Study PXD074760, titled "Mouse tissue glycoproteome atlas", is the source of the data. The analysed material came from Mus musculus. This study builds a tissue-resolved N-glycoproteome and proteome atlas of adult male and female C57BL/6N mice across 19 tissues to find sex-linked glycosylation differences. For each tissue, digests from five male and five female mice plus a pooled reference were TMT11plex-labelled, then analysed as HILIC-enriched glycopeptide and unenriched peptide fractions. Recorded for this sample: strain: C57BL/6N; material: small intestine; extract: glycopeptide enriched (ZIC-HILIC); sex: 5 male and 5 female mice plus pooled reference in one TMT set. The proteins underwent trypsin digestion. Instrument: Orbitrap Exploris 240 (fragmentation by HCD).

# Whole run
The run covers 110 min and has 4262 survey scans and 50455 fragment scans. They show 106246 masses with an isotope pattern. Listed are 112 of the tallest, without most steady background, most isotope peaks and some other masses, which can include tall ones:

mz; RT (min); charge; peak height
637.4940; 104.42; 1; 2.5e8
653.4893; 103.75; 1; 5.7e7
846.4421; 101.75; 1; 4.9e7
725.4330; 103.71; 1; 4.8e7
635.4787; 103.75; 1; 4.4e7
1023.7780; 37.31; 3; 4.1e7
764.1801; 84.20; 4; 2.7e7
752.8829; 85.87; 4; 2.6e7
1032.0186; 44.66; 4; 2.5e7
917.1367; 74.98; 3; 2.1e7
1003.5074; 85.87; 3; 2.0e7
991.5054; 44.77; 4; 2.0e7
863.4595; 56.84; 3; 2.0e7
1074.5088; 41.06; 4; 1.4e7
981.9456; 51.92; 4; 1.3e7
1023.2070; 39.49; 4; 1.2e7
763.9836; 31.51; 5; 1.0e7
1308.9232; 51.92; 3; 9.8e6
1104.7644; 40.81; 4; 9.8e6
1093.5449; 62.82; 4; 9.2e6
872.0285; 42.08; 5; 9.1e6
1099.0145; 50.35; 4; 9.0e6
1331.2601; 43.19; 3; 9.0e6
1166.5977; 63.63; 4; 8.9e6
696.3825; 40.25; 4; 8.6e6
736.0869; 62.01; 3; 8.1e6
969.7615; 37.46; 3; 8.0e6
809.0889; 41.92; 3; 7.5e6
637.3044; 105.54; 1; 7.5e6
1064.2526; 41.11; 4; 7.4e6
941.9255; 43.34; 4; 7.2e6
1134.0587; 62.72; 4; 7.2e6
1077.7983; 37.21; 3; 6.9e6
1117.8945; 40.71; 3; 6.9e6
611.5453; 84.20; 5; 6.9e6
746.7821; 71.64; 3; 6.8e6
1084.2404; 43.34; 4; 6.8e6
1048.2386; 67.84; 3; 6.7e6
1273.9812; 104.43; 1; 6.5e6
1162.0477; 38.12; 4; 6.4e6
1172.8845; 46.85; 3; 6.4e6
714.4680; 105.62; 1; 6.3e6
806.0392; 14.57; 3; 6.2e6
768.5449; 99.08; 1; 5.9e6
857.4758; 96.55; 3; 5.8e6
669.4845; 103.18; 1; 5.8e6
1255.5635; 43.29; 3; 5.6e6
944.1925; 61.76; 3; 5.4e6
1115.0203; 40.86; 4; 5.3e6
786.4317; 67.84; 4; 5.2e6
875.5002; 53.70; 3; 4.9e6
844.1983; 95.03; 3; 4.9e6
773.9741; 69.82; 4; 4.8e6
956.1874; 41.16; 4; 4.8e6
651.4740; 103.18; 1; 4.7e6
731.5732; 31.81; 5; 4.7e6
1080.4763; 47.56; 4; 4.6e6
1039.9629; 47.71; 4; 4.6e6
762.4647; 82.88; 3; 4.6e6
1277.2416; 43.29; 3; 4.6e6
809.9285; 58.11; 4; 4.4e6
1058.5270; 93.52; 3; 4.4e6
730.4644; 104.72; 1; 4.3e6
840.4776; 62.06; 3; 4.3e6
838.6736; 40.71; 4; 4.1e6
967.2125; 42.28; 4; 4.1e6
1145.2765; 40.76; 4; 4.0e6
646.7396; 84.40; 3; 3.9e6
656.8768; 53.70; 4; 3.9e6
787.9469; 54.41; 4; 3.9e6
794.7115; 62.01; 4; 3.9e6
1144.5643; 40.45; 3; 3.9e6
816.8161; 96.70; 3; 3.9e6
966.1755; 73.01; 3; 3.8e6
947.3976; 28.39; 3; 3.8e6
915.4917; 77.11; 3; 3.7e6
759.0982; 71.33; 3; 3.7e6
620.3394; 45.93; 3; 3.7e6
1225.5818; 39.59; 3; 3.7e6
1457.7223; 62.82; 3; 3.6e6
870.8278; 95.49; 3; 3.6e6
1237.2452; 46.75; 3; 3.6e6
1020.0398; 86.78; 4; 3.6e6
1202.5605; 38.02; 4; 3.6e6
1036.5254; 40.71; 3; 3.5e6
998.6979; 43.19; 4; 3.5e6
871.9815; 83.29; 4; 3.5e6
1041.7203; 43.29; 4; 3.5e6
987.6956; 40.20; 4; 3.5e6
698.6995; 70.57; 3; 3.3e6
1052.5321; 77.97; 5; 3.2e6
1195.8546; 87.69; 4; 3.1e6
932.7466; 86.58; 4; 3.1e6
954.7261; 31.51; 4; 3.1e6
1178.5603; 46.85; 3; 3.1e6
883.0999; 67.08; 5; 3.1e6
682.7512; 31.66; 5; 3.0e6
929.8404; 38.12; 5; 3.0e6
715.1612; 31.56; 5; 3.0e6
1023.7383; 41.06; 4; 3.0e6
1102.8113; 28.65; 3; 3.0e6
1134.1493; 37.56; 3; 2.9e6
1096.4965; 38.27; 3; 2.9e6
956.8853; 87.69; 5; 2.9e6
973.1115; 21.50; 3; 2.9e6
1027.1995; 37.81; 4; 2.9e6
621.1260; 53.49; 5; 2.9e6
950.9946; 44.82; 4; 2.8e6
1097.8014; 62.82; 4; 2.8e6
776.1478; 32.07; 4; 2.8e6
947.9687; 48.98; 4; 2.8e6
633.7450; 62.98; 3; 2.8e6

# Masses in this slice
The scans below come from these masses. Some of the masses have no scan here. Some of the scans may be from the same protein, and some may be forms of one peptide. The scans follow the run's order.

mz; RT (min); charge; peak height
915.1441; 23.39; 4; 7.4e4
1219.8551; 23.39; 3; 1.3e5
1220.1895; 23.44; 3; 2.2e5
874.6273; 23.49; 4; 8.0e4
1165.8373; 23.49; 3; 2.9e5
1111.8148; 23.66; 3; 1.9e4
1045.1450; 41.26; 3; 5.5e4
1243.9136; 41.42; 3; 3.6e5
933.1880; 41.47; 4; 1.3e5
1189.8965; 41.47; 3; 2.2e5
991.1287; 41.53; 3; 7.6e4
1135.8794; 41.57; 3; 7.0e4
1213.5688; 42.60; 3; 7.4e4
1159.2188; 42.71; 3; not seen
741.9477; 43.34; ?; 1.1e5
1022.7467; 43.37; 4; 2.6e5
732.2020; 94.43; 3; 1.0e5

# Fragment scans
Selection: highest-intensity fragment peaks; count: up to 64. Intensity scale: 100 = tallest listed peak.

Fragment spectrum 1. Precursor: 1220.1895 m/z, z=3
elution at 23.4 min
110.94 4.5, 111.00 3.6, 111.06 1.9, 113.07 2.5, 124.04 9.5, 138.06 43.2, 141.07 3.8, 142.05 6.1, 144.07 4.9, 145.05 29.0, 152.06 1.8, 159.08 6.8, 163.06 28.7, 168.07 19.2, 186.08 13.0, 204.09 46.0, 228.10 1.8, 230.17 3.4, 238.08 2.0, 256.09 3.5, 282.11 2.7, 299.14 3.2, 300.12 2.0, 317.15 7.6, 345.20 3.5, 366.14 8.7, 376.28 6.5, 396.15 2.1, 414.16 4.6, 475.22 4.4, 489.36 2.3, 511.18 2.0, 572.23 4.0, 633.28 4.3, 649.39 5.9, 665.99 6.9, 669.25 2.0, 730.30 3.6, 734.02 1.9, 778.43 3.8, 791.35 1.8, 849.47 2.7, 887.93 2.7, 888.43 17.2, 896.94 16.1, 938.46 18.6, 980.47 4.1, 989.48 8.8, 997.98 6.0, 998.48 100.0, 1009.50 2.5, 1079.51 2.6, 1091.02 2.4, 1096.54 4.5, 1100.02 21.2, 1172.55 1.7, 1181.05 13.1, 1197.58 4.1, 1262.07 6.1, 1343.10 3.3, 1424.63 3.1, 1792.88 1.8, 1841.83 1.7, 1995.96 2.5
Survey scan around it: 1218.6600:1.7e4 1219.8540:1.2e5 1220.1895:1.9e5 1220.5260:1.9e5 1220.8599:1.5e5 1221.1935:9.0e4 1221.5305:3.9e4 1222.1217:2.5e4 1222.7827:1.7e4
Assigned peaks: [(376.28, "y1"), (489.36, "y2"), (649.39, "y3"), (778.43, "y4"), (849.47, "y5"), (1009.50, "y6"), (1096.54, "y7"), (1197.58, "y8"), (345.20, "b1"), (1079.51, "y7-NH3"), (138.06, "HexNAc fragment"), (144.07, "HexNAc fragment"), (168.07, "HexNAc-2H2O"), (186.08, "HexNAc-H2O"), (204.09, "HexNAc"), (366.14, "HexHexNAc"), (665.99, "Y1 3+"), (896.94, "Y0 2+"), (998.48, "Y1 2+"), (1100.02, "Y2 2+"), (1181.05, "Y3 2+"), (1262.07, "Y4 2+"), (1343.10, "Y5 2+"), (1792.88, "Y0"), (1995.96, "Y1"), (230.17, "cleaved tag")]
Proposed sequence: [+229.1629]-DNHTSC[+57.0215]AEC[+57.0215]LK[+229.1629] plus an N-glycan near 1865 Da; its composition is open, taking the precursor as the M+1 isotope peak
Reliability: good, 90%
Competing matches: none

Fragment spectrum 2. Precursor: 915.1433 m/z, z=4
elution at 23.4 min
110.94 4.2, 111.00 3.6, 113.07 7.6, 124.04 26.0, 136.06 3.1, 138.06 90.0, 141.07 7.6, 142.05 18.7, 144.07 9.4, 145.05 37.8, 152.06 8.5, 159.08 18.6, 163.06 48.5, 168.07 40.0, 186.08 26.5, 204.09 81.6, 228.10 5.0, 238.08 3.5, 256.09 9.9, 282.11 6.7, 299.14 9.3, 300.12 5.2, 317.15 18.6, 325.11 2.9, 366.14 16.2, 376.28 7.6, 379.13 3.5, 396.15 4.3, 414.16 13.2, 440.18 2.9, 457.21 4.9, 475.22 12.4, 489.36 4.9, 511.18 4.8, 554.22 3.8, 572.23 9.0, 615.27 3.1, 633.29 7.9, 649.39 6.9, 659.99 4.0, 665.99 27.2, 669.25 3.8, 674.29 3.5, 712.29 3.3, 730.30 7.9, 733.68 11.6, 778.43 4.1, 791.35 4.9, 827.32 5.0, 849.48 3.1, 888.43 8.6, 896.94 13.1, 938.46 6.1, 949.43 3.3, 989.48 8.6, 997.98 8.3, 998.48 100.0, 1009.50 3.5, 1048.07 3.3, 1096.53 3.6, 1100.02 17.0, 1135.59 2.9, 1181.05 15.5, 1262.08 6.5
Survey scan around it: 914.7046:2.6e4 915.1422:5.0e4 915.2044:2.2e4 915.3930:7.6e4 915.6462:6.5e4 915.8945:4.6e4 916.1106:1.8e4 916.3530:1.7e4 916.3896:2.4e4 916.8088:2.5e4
Assigned peaks: [(376.28, "y1"), (489.36, "y2"), (649.39, "y3"), (778.43, "y4"), (849.48, "y5"), (1009.50, "y6"), (1096.53, "y7"), (138.06, "HexNAc fragment"), (144.07, "HexNAc fragment"), (168.07, "HexNAc-2H2O"), (186.08, "HexNAc-H2O"), (204.09, "HexNAc"), (366.14, "HexHexNAc"), (665.99, "Y1 3+"), (733.68, "Y2 3+"), (896.94, "Y0 2+"), (998.48, "Y1 2+"), (1100.02, "Y2 2+"), (1181.05, "Y3 2+"), (1262.08, "Y4 2+")]
Proposed sequence: [+229.1629]-DNHTSC[+57.0215]AEC[+57.0215]LK[+229.1629] carrying about 1865 Da of N-glycan of unsettled composition
Reliability: good, 90%
Competing matches: none

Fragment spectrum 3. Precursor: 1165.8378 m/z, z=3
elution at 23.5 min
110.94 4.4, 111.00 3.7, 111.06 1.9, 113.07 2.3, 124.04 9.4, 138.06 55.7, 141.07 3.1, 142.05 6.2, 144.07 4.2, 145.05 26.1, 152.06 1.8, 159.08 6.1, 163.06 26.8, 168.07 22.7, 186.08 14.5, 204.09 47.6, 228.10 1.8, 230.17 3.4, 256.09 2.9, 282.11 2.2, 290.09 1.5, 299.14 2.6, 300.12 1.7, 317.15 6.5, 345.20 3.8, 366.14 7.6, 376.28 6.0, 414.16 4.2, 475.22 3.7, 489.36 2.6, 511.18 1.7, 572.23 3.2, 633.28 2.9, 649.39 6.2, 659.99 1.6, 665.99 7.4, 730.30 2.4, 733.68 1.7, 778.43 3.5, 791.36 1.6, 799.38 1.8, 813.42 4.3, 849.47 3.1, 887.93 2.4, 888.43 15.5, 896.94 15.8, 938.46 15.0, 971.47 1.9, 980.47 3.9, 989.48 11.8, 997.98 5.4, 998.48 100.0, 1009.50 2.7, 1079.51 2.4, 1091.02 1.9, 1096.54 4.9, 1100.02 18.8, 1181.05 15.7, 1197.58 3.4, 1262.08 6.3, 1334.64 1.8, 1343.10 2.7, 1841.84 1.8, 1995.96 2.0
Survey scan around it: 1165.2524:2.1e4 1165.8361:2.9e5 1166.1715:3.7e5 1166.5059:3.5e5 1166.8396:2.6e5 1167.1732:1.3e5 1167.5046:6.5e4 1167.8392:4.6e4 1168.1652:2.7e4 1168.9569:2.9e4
Assigned peaks: [(376.28, "y1"), (489.36, "y2"), (649.39, "y3"), (778.43, "y4"), (849.47, "y5"), (1009.50, "y6"), (1096.54, "y7"), (1197.58, "y8"), (1334.64, "y9"), (345.20, "b1"), (1079.51, "y7-NH3"), (138.06, "HexNAc fragment"), (144.07, "HexNAc fragment"), (168.07, "HexNAc-2H2O"), (186.08, "HexNAc-H2O"), (204.09, "HexNAc"), (366.14, "HexHexNAc"), (665.99, "Y1 3+"), (733.68, "Y2 3+"), (896.94, "Y0 2+"), (998.48, "Y1 2+"), (1100.02, "Y2 2+"), (1181.05, "Y3 2+"), (1262.08, "Y4 2+"), (1343.10, "Y5 2+"), (1995.96, "Y1"), (230.17, "cleaved tag")]
Proposed sequence: [+229.1629]-DNHTSC[+57.0215]AEC[+57.0215]LK[+229.1629] with an N-glycan of about 1703 Da, composition not settled
Reliability: good, 90%
Competing matches: none

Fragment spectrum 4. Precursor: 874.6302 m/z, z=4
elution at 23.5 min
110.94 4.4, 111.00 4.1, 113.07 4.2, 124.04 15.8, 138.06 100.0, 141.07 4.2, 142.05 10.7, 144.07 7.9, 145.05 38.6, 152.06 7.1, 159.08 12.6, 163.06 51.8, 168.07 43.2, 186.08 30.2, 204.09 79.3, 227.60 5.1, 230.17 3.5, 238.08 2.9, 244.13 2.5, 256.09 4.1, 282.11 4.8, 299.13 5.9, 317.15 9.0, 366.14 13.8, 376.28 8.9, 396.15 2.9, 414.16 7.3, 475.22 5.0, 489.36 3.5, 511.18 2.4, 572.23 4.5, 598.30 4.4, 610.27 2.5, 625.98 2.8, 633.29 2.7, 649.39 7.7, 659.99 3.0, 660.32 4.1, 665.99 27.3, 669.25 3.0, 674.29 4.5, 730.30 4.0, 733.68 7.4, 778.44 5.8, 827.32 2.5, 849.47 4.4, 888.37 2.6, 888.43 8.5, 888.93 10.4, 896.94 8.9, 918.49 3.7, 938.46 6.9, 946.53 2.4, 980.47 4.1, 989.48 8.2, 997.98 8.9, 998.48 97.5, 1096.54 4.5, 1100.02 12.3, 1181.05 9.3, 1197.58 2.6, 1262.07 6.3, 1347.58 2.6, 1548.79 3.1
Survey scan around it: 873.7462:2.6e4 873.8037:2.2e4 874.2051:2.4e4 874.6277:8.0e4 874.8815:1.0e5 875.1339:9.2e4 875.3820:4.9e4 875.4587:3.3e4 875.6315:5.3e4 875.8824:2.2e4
Assigned peaks: [(376.28, "y1"), (489.36, "y2"), (649.39, "y3"), (778.44, "y4"), (849.47, "y5"), (1096.54, "y7"), (1197.58, "y8"), (138.06, "HexNAc fragment"), (144.07, "HexNAc fragment"), (168.07, "HexNAc-2H2O"), (186.08, "HexNAc-H2O"), (204.09, "HexNAc"), (366.14, "HexHexNAc"), (598.30, "Y0 3+"), (665.99, "Y1 3+"), (733.68, "Y2 3+"), (896.94, "Y0 2+"), (998.48, "Y1 2+"), (1100.02, "Y2 2+"), (1181.05, "Y3 2+"), (1262.07, "Y4 2+"), (230.17, "cleaved tag")]
Proposed sequence: [+229.1629]-DNHTSC[+57.0215]AEC[+57.0215]LK[+229.1629], glycosylated (about 1703 Da of glycan, composition uncertain)
Reliability: good, 90%
Competing matches: none

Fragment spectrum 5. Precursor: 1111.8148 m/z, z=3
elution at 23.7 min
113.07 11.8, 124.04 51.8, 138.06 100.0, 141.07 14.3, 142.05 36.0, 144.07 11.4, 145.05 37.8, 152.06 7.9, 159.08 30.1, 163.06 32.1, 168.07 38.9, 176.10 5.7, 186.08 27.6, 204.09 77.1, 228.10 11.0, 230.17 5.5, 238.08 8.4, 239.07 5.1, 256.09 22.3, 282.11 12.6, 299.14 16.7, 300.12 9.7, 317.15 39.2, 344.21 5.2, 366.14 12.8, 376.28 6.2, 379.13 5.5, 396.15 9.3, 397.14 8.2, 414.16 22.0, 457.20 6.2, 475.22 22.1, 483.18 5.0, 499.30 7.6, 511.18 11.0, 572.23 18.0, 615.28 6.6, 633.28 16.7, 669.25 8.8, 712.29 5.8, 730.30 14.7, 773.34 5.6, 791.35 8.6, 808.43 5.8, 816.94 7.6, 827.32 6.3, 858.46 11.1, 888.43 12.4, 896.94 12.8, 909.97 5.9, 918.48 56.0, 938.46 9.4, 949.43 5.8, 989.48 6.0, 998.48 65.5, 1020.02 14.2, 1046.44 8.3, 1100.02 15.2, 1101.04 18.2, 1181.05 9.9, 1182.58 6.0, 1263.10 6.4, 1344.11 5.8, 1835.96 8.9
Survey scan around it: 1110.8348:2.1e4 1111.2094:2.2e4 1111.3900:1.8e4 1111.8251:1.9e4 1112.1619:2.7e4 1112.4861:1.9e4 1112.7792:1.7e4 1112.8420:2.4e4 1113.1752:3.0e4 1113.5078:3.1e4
Assigned peaks: nothing assigned
Proposed sequence: unassigned

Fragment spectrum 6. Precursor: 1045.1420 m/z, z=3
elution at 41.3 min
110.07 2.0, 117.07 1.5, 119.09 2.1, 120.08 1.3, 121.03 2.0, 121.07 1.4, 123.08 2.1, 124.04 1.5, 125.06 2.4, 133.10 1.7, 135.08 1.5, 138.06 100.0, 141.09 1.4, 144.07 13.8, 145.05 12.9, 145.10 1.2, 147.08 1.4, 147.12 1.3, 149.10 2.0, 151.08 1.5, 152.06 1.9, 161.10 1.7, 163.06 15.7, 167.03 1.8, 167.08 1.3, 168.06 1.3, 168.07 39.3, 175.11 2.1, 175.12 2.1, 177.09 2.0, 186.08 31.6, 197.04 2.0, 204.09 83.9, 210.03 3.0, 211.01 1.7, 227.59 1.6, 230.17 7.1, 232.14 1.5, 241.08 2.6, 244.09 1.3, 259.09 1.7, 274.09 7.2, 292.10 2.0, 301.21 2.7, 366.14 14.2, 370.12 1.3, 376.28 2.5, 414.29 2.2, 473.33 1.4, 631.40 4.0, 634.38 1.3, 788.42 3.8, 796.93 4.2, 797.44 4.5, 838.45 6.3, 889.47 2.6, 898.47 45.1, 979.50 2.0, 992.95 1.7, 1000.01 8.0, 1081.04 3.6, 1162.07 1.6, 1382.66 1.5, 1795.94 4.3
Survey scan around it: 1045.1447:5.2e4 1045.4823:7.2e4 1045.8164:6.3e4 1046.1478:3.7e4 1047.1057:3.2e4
Assigned peaks: [(175.12, "y1"), (232.14, "y2"), (301.21, "b1"), (414.29, "b2"), (634.38, "b4"), (138.06, "HexNAc fragment"), (144.07, "HexNAc fragment"), (168.07, "HexNAc-2H2O"), (186.08, "HexNAc-H2O"), (204.09, "HexNAc"), (366.14, "HexHexNAc"), (796.93, "Y0 2+"), (898.47, "Y1 2+"), (1000.01, "Y2 2+"), (1081.04, "Y3 2+"), (1162.07, "Y4 2+"), (1795.94, "Y1"), (244.09, "int EN"), (230.17, "cleaved tag"), (797.44, "Y0 2+ 13C")]
Proposed sequence: [+229.1629]-ALGYENATQALGR with an N-glycan of about 1541 Da, composition not settled
Reliability: good, 90%
Competing matches: none

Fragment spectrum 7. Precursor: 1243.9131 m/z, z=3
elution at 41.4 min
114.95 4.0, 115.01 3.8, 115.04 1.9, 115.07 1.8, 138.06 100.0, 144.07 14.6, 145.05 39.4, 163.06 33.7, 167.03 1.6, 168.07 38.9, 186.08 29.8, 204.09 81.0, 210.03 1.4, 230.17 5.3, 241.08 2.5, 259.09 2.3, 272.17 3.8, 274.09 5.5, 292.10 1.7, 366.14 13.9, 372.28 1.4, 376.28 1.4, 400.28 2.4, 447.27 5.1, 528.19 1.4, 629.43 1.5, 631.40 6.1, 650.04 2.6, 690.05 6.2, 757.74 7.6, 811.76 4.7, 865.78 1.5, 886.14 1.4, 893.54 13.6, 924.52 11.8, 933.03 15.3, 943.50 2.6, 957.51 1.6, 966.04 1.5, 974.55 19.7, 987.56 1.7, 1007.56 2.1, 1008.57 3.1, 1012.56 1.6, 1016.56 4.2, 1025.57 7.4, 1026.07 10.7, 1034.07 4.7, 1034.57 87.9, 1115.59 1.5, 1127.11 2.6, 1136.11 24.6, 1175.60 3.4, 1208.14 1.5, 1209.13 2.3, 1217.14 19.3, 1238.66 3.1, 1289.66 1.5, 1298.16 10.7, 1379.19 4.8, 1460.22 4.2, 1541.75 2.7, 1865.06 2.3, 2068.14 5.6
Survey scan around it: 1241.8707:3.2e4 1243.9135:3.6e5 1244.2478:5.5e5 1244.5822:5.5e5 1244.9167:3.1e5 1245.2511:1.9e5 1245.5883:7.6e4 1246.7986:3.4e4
Assigned peaks: [(272.17, "y2"), (629.43, "y3"), (893.54, "y5"), (447.27, "y5 2+"), (1008.57, "y6"), (1238.66, "y8"), (400.28, "b2"), (372.28, "a2"), (138.06, "HexNAc fragment"), (144.07, "HexNAc fragment"), (168.07, "HexNAc-2H2O"), (186.08, "HexNAc-H2O"), (204.09, "HexNAc"), (366.14, "HexHexNAc"), (528.19, "Hex2HexNAc"), (690.05, "Y1 3+"), (757.74, "Y2 3+"), (811.76, "Y3 3+"), (865.78, "Y4 3+"), (933.03, "Y0 2+"), (1034.57, "Y1 2+"), (1136.11, "Y2 2+"), (1217.14, "Y3 2+"), (1298.16, "Y4 2+"), (1379.19, "Y5 2+"), (1865.06, "Y0"), (2068.14, "Y1"), (230.17, "cleaved tag")]
Proposed sequence: [+229.1629]-GLNLTEDTYK[+229.1629]PR, glycosylated (about 1865 Da of glycan, composition uncertain)
Reliability: good, 90%
Competing matches: none

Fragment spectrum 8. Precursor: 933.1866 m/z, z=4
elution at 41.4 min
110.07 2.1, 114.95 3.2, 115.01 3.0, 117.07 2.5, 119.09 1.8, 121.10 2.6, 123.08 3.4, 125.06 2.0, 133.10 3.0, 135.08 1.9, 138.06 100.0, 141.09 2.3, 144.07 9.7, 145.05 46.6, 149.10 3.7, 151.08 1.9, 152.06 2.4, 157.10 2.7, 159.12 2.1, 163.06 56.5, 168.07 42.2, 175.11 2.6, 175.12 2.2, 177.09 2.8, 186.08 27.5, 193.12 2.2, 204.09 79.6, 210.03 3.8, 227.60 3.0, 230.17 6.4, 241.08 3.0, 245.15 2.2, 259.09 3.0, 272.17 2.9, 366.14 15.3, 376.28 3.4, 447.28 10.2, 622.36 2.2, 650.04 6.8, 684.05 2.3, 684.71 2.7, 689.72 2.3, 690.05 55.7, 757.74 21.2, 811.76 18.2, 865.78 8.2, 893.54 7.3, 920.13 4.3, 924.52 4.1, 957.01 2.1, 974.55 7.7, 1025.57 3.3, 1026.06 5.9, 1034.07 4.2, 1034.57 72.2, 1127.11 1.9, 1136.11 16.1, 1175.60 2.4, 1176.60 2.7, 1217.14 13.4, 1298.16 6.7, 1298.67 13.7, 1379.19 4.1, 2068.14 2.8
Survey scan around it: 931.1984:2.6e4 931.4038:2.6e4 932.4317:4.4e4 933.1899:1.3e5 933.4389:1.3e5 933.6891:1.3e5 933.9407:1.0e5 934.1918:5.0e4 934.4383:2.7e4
Assigned peaks: [(175.12, "y1"), (272.17, "y2"), (893.54, "y5"), (447.28, "y5 2+"), (138.06, "HexNAc fragment"), (144.07, "HexNAc fragment"), (168.07, "HexNAc-2H2O"), (186.08, "HexNAc-H2O"), (204.09, "HexNAc"), (366.14, "HexHexNAc"), (622.36, "Y0 3+"), (690.05, "Y1 3+"), (757.74, "Y2 3+"), (811.76, "Y3 3+"), (865.78, "Y4 3+"), (1034.57, "Y1 2+"), (1136.11, "Y2 2+"), (1217.14, "Y3 2+"), (1298.16, "Y4 2+"), (1379.19, "Y5 2+"), (2068.14, "Y1"), (230.17, "cleaved tag"), (1298.67, "Y4 2+ 13C")]
Proposed sequence: [+229.1629]-GLNLTEDTYK[+229.1629]PR with an N-glycan of about 1865 Da, composition not settled
Reliability: good, 90%
Competing matches: none

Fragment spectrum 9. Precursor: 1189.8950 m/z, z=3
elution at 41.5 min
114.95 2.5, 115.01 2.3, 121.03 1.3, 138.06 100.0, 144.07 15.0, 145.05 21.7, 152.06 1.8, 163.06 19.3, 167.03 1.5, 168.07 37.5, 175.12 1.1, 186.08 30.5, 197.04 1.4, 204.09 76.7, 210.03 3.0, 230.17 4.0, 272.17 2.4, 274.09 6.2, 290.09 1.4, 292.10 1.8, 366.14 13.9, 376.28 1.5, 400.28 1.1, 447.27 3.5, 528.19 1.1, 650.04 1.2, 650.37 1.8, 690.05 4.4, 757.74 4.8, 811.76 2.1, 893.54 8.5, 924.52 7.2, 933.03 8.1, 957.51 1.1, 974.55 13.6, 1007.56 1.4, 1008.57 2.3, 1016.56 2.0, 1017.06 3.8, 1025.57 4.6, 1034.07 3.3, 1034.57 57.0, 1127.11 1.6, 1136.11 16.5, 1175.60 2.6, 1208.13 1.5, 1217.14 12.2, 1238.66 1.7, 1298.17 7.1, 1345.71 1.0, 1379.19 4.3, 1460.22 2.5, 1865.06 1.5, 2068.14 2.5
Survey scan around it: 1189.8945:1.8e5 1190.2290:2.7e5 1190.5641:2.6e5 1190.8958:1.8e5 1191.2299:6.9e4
Assigned peaks: [(175.12, "y1"), (272.17, "y2"), (893.54, "y5"), (447.27, "y5 2+"), (1008.57, "y6"), (1238.66, "y8"), (400.28, "b2"), (138.06, "HexNAc fragment"), (144.07, "HexNAc fragment"), (168.07, "HexNAc-2H2O"), (186.08, "HexNAc-H2O"), (204.09, "HexNAc"), (366.14, "HexHexNAc"), (528.19, "Hex2HexNAc"), (690.05, "Y1 3+"), (757.74, "Y2 3+"), (811.76, "Y3 3+"), (933.03, "Y0 2+"), (1034.57, "Y1 2+"), (1136.11, "Y2 2+"), (1217.14, "Y3 2+"), (1298.17, "Y4 2+"), (1379.19, "Y5 2+"), (1865.06, "Y0"), (2068.14, "Y1"), (230.17, "cleaved tag")]
Proposed sequence: [+229.1629]-GLNLTEDTYK[+229.1629]PR carrying about 1703 Da of N-glycan of unsettled composition
Reliability: good, 90%
Competing matches: none

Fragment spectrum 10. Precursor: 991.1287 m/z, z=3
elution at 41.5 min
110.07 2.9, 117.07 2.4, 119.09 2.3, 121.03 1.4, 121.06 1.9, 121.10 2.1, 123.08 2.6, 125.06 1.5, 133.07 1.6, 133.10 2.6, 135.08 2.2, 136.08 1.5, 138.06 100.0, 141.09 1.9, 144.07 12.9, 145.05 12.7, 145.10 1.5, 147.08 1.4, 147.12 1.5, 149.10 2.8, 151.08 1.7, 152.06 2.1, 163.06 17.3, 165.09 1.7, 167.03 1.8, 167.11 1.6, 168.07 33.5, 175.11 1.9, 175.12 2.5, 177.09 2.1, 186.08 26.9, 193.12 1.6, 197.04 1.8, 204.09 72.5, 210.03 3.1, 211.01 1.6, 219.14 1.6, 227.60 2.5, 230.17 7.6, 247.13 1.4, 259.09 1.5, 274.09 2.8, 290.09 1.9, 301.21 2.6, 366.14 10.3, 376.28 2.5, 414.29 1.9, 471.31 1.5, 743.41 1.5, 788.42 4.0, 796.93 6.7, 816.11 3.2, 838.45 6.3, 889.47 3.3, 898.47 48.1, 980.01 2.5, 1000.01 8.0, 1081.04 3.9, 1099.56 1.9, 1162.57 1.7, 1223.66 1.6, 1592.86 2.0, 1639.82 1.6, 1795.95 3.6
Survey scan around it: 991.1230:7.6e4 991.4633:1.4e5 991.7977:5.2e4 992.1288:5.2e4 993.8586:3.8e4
Assigned peaks: [(175.12, "y1"), (301.21, "b1"), (414.29, "b2"), (471.31, "b3"), (1162.57, "y11-NH3"), (138.06, "HexNAc fragment"), (144.07, "HexNAc fragment"), (168.07, "HexNAc-2H2O"), (186.08, "HexNAc-H2O"), (204.09, "HexNAc"), (366.14, "HexHexNAc"), (796.93, "Y0 2+"), (898.47, "Y1 2+"), (1000.01, "Y2 2+"), (1081.04, "Y3 2+"), (1592.86, "Y0"), (1795.95, "Y1"), (136.08, "imm(Y)"), (230.17, "cleaved tag")]
Proposed sequence: [+229.1629]-ALGYENATQALGR carrying about 1379 Da of N-glycan of unsettled composition
Reliability: good, 90%
Competing matches: none

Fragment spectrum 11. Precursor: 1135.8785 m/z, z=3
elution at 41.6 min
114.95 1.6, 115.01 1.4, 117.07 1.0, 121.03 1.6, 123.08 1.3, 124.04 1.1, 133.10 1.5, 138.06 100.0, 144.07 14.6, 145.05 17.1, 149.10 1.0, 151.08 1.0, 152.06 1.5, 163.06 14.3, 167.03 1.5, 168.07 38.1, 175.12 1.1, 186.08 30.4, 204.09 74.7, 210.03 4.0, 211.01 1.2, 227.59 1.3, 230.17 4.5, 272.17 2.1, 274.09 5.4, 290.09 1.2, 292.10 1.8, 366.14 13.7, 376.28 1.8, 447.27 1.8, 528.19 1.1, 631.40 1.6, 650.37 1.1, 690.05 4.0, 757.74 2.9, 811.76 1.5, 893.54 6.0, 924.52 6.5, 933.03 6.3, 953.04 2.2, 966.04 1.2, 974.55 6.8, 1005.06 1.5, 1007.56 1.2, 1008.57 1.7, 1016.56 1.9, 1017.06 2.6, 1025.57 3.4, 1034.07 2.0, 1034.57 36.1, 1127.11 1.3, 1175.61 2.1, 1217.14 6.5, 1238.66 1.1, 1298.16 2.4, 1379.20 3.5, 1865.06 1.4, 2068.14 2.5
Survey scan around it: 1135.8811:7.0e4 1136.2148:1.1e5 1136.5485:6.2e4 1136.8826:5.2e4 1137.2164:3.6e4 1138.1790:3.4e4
Assigned peaks: [(175.12, "y1"), (272.17, "y2"), (893.54, "y5"), (447.27, "y5 2+"), (1008.57, "y6"), (1238.66, "y8"), (138.06, "HexNAc fragment"), (144.07, "HexNAc fragment"), (168.07, "HexNAc-2H2O"), (186.08, "HexNAc-H2O"), (204.09, "HexNAc"), (366.14, "HexHexNAc"), (528.19, "Hex2HexNAc"), (690.05, "Y1 3+"), (757.74, "Y2 3+"), (811.76, "Y3 3+"), (933.03, "Y0 2+"), (1034.57, "Y1 2+"), (1217.14, "Y3 2+"), (1298.16, "Y4 2+"), (1379.20, "Y5 2+"), (1865.06, "Y0"), (2068.14, "Y1"), (230.17, "cleaved tag")]
Proposed sequence: [+229.1629]-GLNLTEDTYK[+229.1629]PR carrying about 1541 Da of N-glycan of unsettled composition
Reliability: good, 90%
Competing matches: none

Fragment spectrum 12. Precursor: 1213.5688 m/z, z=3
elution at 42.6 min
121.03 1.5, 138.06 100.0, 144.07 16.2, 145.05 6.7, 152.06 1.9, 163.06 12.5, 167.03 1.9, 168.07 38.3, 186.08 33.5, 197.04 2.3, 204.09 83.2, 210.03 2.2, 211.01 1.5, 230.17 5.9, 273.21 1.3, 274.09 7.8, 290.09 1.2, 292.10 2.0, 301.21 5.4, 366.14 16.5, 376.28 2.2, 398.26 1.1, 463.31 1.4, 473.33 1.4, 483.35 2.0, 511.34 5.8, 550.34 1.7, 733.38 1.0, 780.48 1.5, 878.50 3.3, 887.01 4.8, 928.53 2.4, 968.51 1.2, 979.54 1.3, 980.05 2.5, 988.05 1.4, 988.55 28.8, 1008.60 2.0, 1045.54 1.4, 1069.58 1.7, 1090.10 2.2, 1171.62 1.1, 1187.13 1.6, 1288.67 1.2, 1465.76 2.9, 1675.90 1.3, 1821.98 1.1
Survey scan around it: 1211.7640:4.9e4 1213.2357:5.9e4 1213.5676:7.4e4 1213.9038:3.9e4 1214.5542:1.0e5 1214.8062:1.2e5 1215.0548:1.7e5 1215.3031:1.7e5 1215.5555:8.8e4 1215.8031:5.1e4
Assigned peaks: [(376.28, "y1"), (463.31, "y2"), (550.34, "y3"), (301.21, "b1"), (398.26, "b2"), (511.34, "b3"), (780.48, "b6"), (1008.60, "b8"), (273.21, "a1"), (483.35, "a3"), (138.06, "HexNAc fragment"), (144.07, "HexNAc fragment"), (168.07, "HexNAc-2H2O"), (186.08, "HexNAc-H2O"), (204.09, "HexNAc"), (366.14, "HexHexNAc"), (887.01, "Y0 2+"), (988.55, "Y1 2+"), (1090.10, "Y2 2+"), (230.17, "cleaved tag")]
Proposed sequence: [+229.1629]-APIPTALDTNSSK[+229.1629] carrying about 1865 Da of N-glycan of unsettled composition, taking the precursor as the M+1 isotope peak
Reliability: good, 90%
Competing matches: none

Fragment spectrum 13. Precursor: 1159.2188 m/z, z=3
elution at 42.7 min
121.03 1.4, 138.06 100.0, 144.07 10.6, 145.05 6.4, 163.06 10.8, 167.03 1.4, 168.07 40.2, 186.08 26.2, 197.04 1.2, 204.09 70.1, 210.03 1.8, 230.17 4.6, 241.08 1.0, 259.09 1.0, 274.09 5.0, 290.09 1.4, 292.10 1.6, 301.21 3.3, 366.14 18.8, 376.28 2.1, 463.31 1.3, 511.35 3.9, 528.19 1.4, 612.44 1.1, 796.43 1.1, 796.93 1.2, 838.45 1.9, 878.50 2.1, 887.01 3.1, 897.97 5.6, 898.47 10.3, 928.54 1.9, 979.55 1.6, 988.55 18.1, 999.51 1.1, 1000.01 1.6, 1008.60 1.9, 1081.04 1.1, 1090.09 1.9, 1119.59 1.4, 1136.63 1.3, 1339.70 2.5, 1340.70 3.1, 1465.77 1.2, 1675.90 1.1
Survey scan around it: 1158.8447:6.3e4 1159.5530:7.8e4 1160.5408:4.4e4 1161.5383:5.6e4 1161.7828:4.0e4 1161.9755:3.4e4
Assigned peaks: [(376.28, "y1"), (463.31, "y2"), (301.21, "b1"), (511.35, "b3"), (1008.60, "b8"), (138.06, "HexNAc fragment"), (144.07, "HexNAc fragment"), (168.07, "HexNAc-2H2O"), (186.08, "HexNAc-H2O"), (204.09, "HexNAc"), (366.14, "HexHexNAc"), (528.19, "Hex2HexNAc"), (887.01, "Y0 2+"), (988.55, "Y1 2+"), (1090.09, "Y2 2+"), (230.17, "cleaved tag")]
Proposed sequence: [+229.1629]-APIPTALDTNSSK[+229.1629], glycosylated (about 1703 Da of glycan, composition uncertain)
Reliability: good, 90%
Competing matches: none

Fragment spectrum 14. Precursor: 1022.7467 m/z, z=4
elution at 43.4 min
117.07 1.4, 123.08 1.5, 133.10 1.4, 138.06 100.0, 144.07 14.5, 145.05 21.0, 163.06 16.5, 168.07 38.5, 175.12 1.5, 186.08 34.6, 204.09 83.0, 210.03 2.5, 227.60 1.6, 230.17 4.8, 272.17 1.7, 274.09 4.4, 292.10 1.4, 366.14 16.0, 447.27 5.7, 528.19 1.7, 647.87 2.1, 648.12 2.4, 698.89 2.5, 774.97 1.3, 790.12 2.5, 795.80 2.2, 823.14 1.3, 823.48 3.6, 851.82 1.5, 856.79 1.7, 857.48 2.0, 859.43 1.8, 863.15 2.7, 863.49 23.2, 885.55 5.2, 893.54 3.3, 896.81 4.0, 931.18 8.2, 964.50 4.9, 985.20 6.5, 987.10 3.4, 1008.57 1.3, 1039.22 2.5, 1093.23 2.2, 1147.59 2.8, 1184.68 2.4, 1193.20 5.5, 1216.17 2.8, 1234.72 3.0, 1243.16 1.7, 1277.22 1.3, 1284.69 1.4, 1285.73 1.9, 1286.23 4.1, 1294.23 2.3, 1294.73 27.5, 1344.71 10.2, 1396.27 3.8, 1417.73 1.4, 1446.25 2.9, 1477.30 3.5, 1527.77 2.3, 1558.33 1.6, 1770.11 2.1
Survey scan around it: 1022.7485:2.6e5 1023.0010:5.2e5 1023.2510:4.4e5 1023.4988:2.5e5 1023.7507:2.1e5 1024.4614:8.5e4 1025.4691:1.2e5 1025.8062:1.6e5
Assigned peaks: [(175.12, "y1"), (272.17, "y2"), (893.54, "y5"), (447.27, "y5 2+"), (1008.57, "y6"), (138.06, "HexNAc fragment"), (144.07, "HexNAc fragment"), (168.07, "HexNAc-2H2O"), (186.08, "HexNAc-H2O"), (204.09, "HexNAc"), (366.14, "HexHexNAc"), (528.19, "Hex2HexNAc"), (647.87, "Y1 4+"), (795.80, "Y0 3+"), (863.49, "Y1 3+"), (931.18, "Y2 3+"), (985.20, "Y3 3+"), (1039.22, "Y4 3+"), (1093.23, "Y5 3+"), (1193.20, "Y0 2+"), (1294.73, "Y1 2+"), (1396.27, "Y2 2+"), (1477.30, "Y3 2+"), (1558.33, "Y4 2+"), (230.17, "cleaved tag"), (648.12, "Y1 4+ 13C")]
Proposed sequence: [+229.1629]-YK[+229.1629]GLNLTEDTYK[+229.1629]PR, glycosylated (about 1703 Da of glycan, composition uncertain)
Reliability: good, 90%
Competing matches: none

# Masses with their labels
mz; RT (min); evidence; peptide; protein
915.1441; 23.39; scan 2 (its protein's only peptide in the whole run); [+229.1629]-DNHTSC[+57.0215]AEC[+57.0215]LK[+229.1629] with an N-glycan of about 1865 Da, composition not settled; Itgb2 (rests on one peptide)
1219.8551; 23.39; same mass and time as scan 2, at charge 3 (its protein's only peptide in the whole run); [+229.1629]-DNHTSC[+57.0215]AEC[+57.0215]LK[+229.1629] carrying about 1865 Da of N-glycan of unsettled composition; Itgb2 (rests on one peptide)
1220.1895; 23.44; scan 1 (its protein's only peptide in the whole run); [+229.1629]-DNHTSC[+57.0215]AEC[+57.0215]LK[+229.1629] plus an N-glycan near 1865 Da; its composition is open, taking the precursor as the M+1 isotope peak; Itgb2 (rests on one peptide)
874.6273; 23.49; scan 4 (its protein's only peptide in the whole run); [+229.1629]-DNHTSC[+57.0215]AEC[+57.0215]LK[+229.1629], glycosylated (about 1703 Da of glycan, composition uncertain); Itgb2 (rests on one peptide)
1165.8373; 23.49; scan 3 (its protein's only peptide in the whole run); [+229.1629]-DNHTSC[+57.0215]AEC[+57.0215]LK[+229.1629], glycosylated (about 1703 Da of glycan, composition uncertain); Itgb2 (rests on one peptide)
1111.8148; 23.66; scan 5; no label; -
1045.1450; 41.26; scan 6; [+229.1629]-ALGYENATQALGR with an N-glycan of about 1541 Da, composition not settled; Lgals3bp
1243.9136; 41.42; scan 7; [+229.1629]-GLNLTEDTYK[+229.1629]PR carrying about 1865 Da of N-glycan of unsettled composition; Lgals3bp
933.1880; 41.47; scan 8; [+229.1629]-GLNLTEDTYK[+229.1629]PR with an N-glycan of about 1865 Da, composition not settled; Lgals3bp
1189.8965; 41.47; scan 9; [+229.1629]-GLNLTEDTYK[+229.1629]PR carrying about 1703 Da of N-glycan of unsettled composition; Lgals3bp
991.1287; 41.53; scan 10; [+229.1629]-ALGYENATQALGR carrying about 1379 Da of N-glycan of unsettled composition; Lgals3bp
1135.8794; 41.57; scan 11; [+229.1629]-GLNLTEDTYK[+229.1629]PR with an N-glycan of about 1541 Da, composition not settled; Lgals3bp
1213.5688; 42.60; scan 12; [+229.1629]-APIPTALDTNSSK[+229.1629] plus an N-glycan near 1865 Da; its composition is open, taking the precursor as the M+1 isotope peak; Lgals3bp
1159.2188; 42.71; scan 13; [+229.1629]-APIPTALDTNSSK[+229.1629] carrying about 1703 Da of N-glycan of unsettled composition; Lgals3bp
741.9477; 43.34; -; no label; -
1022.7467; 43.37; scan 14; [+229.1629]-YK[+229.1629]GLNLTEDTYK[+229.1629]PR plus an N-glycan near 1703 Da; its composition is open; Lgals3bp
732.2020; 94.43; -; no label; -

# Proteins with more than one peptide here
- Scans 6, 7, 8, 9, 10, 11, 12, 13 and 14: 4 peptides of Galectin-3-binding protein (Lgals3bp, Q07797). These scans cover residues 64-76, 394-407 and 534-546 of its 577 residues.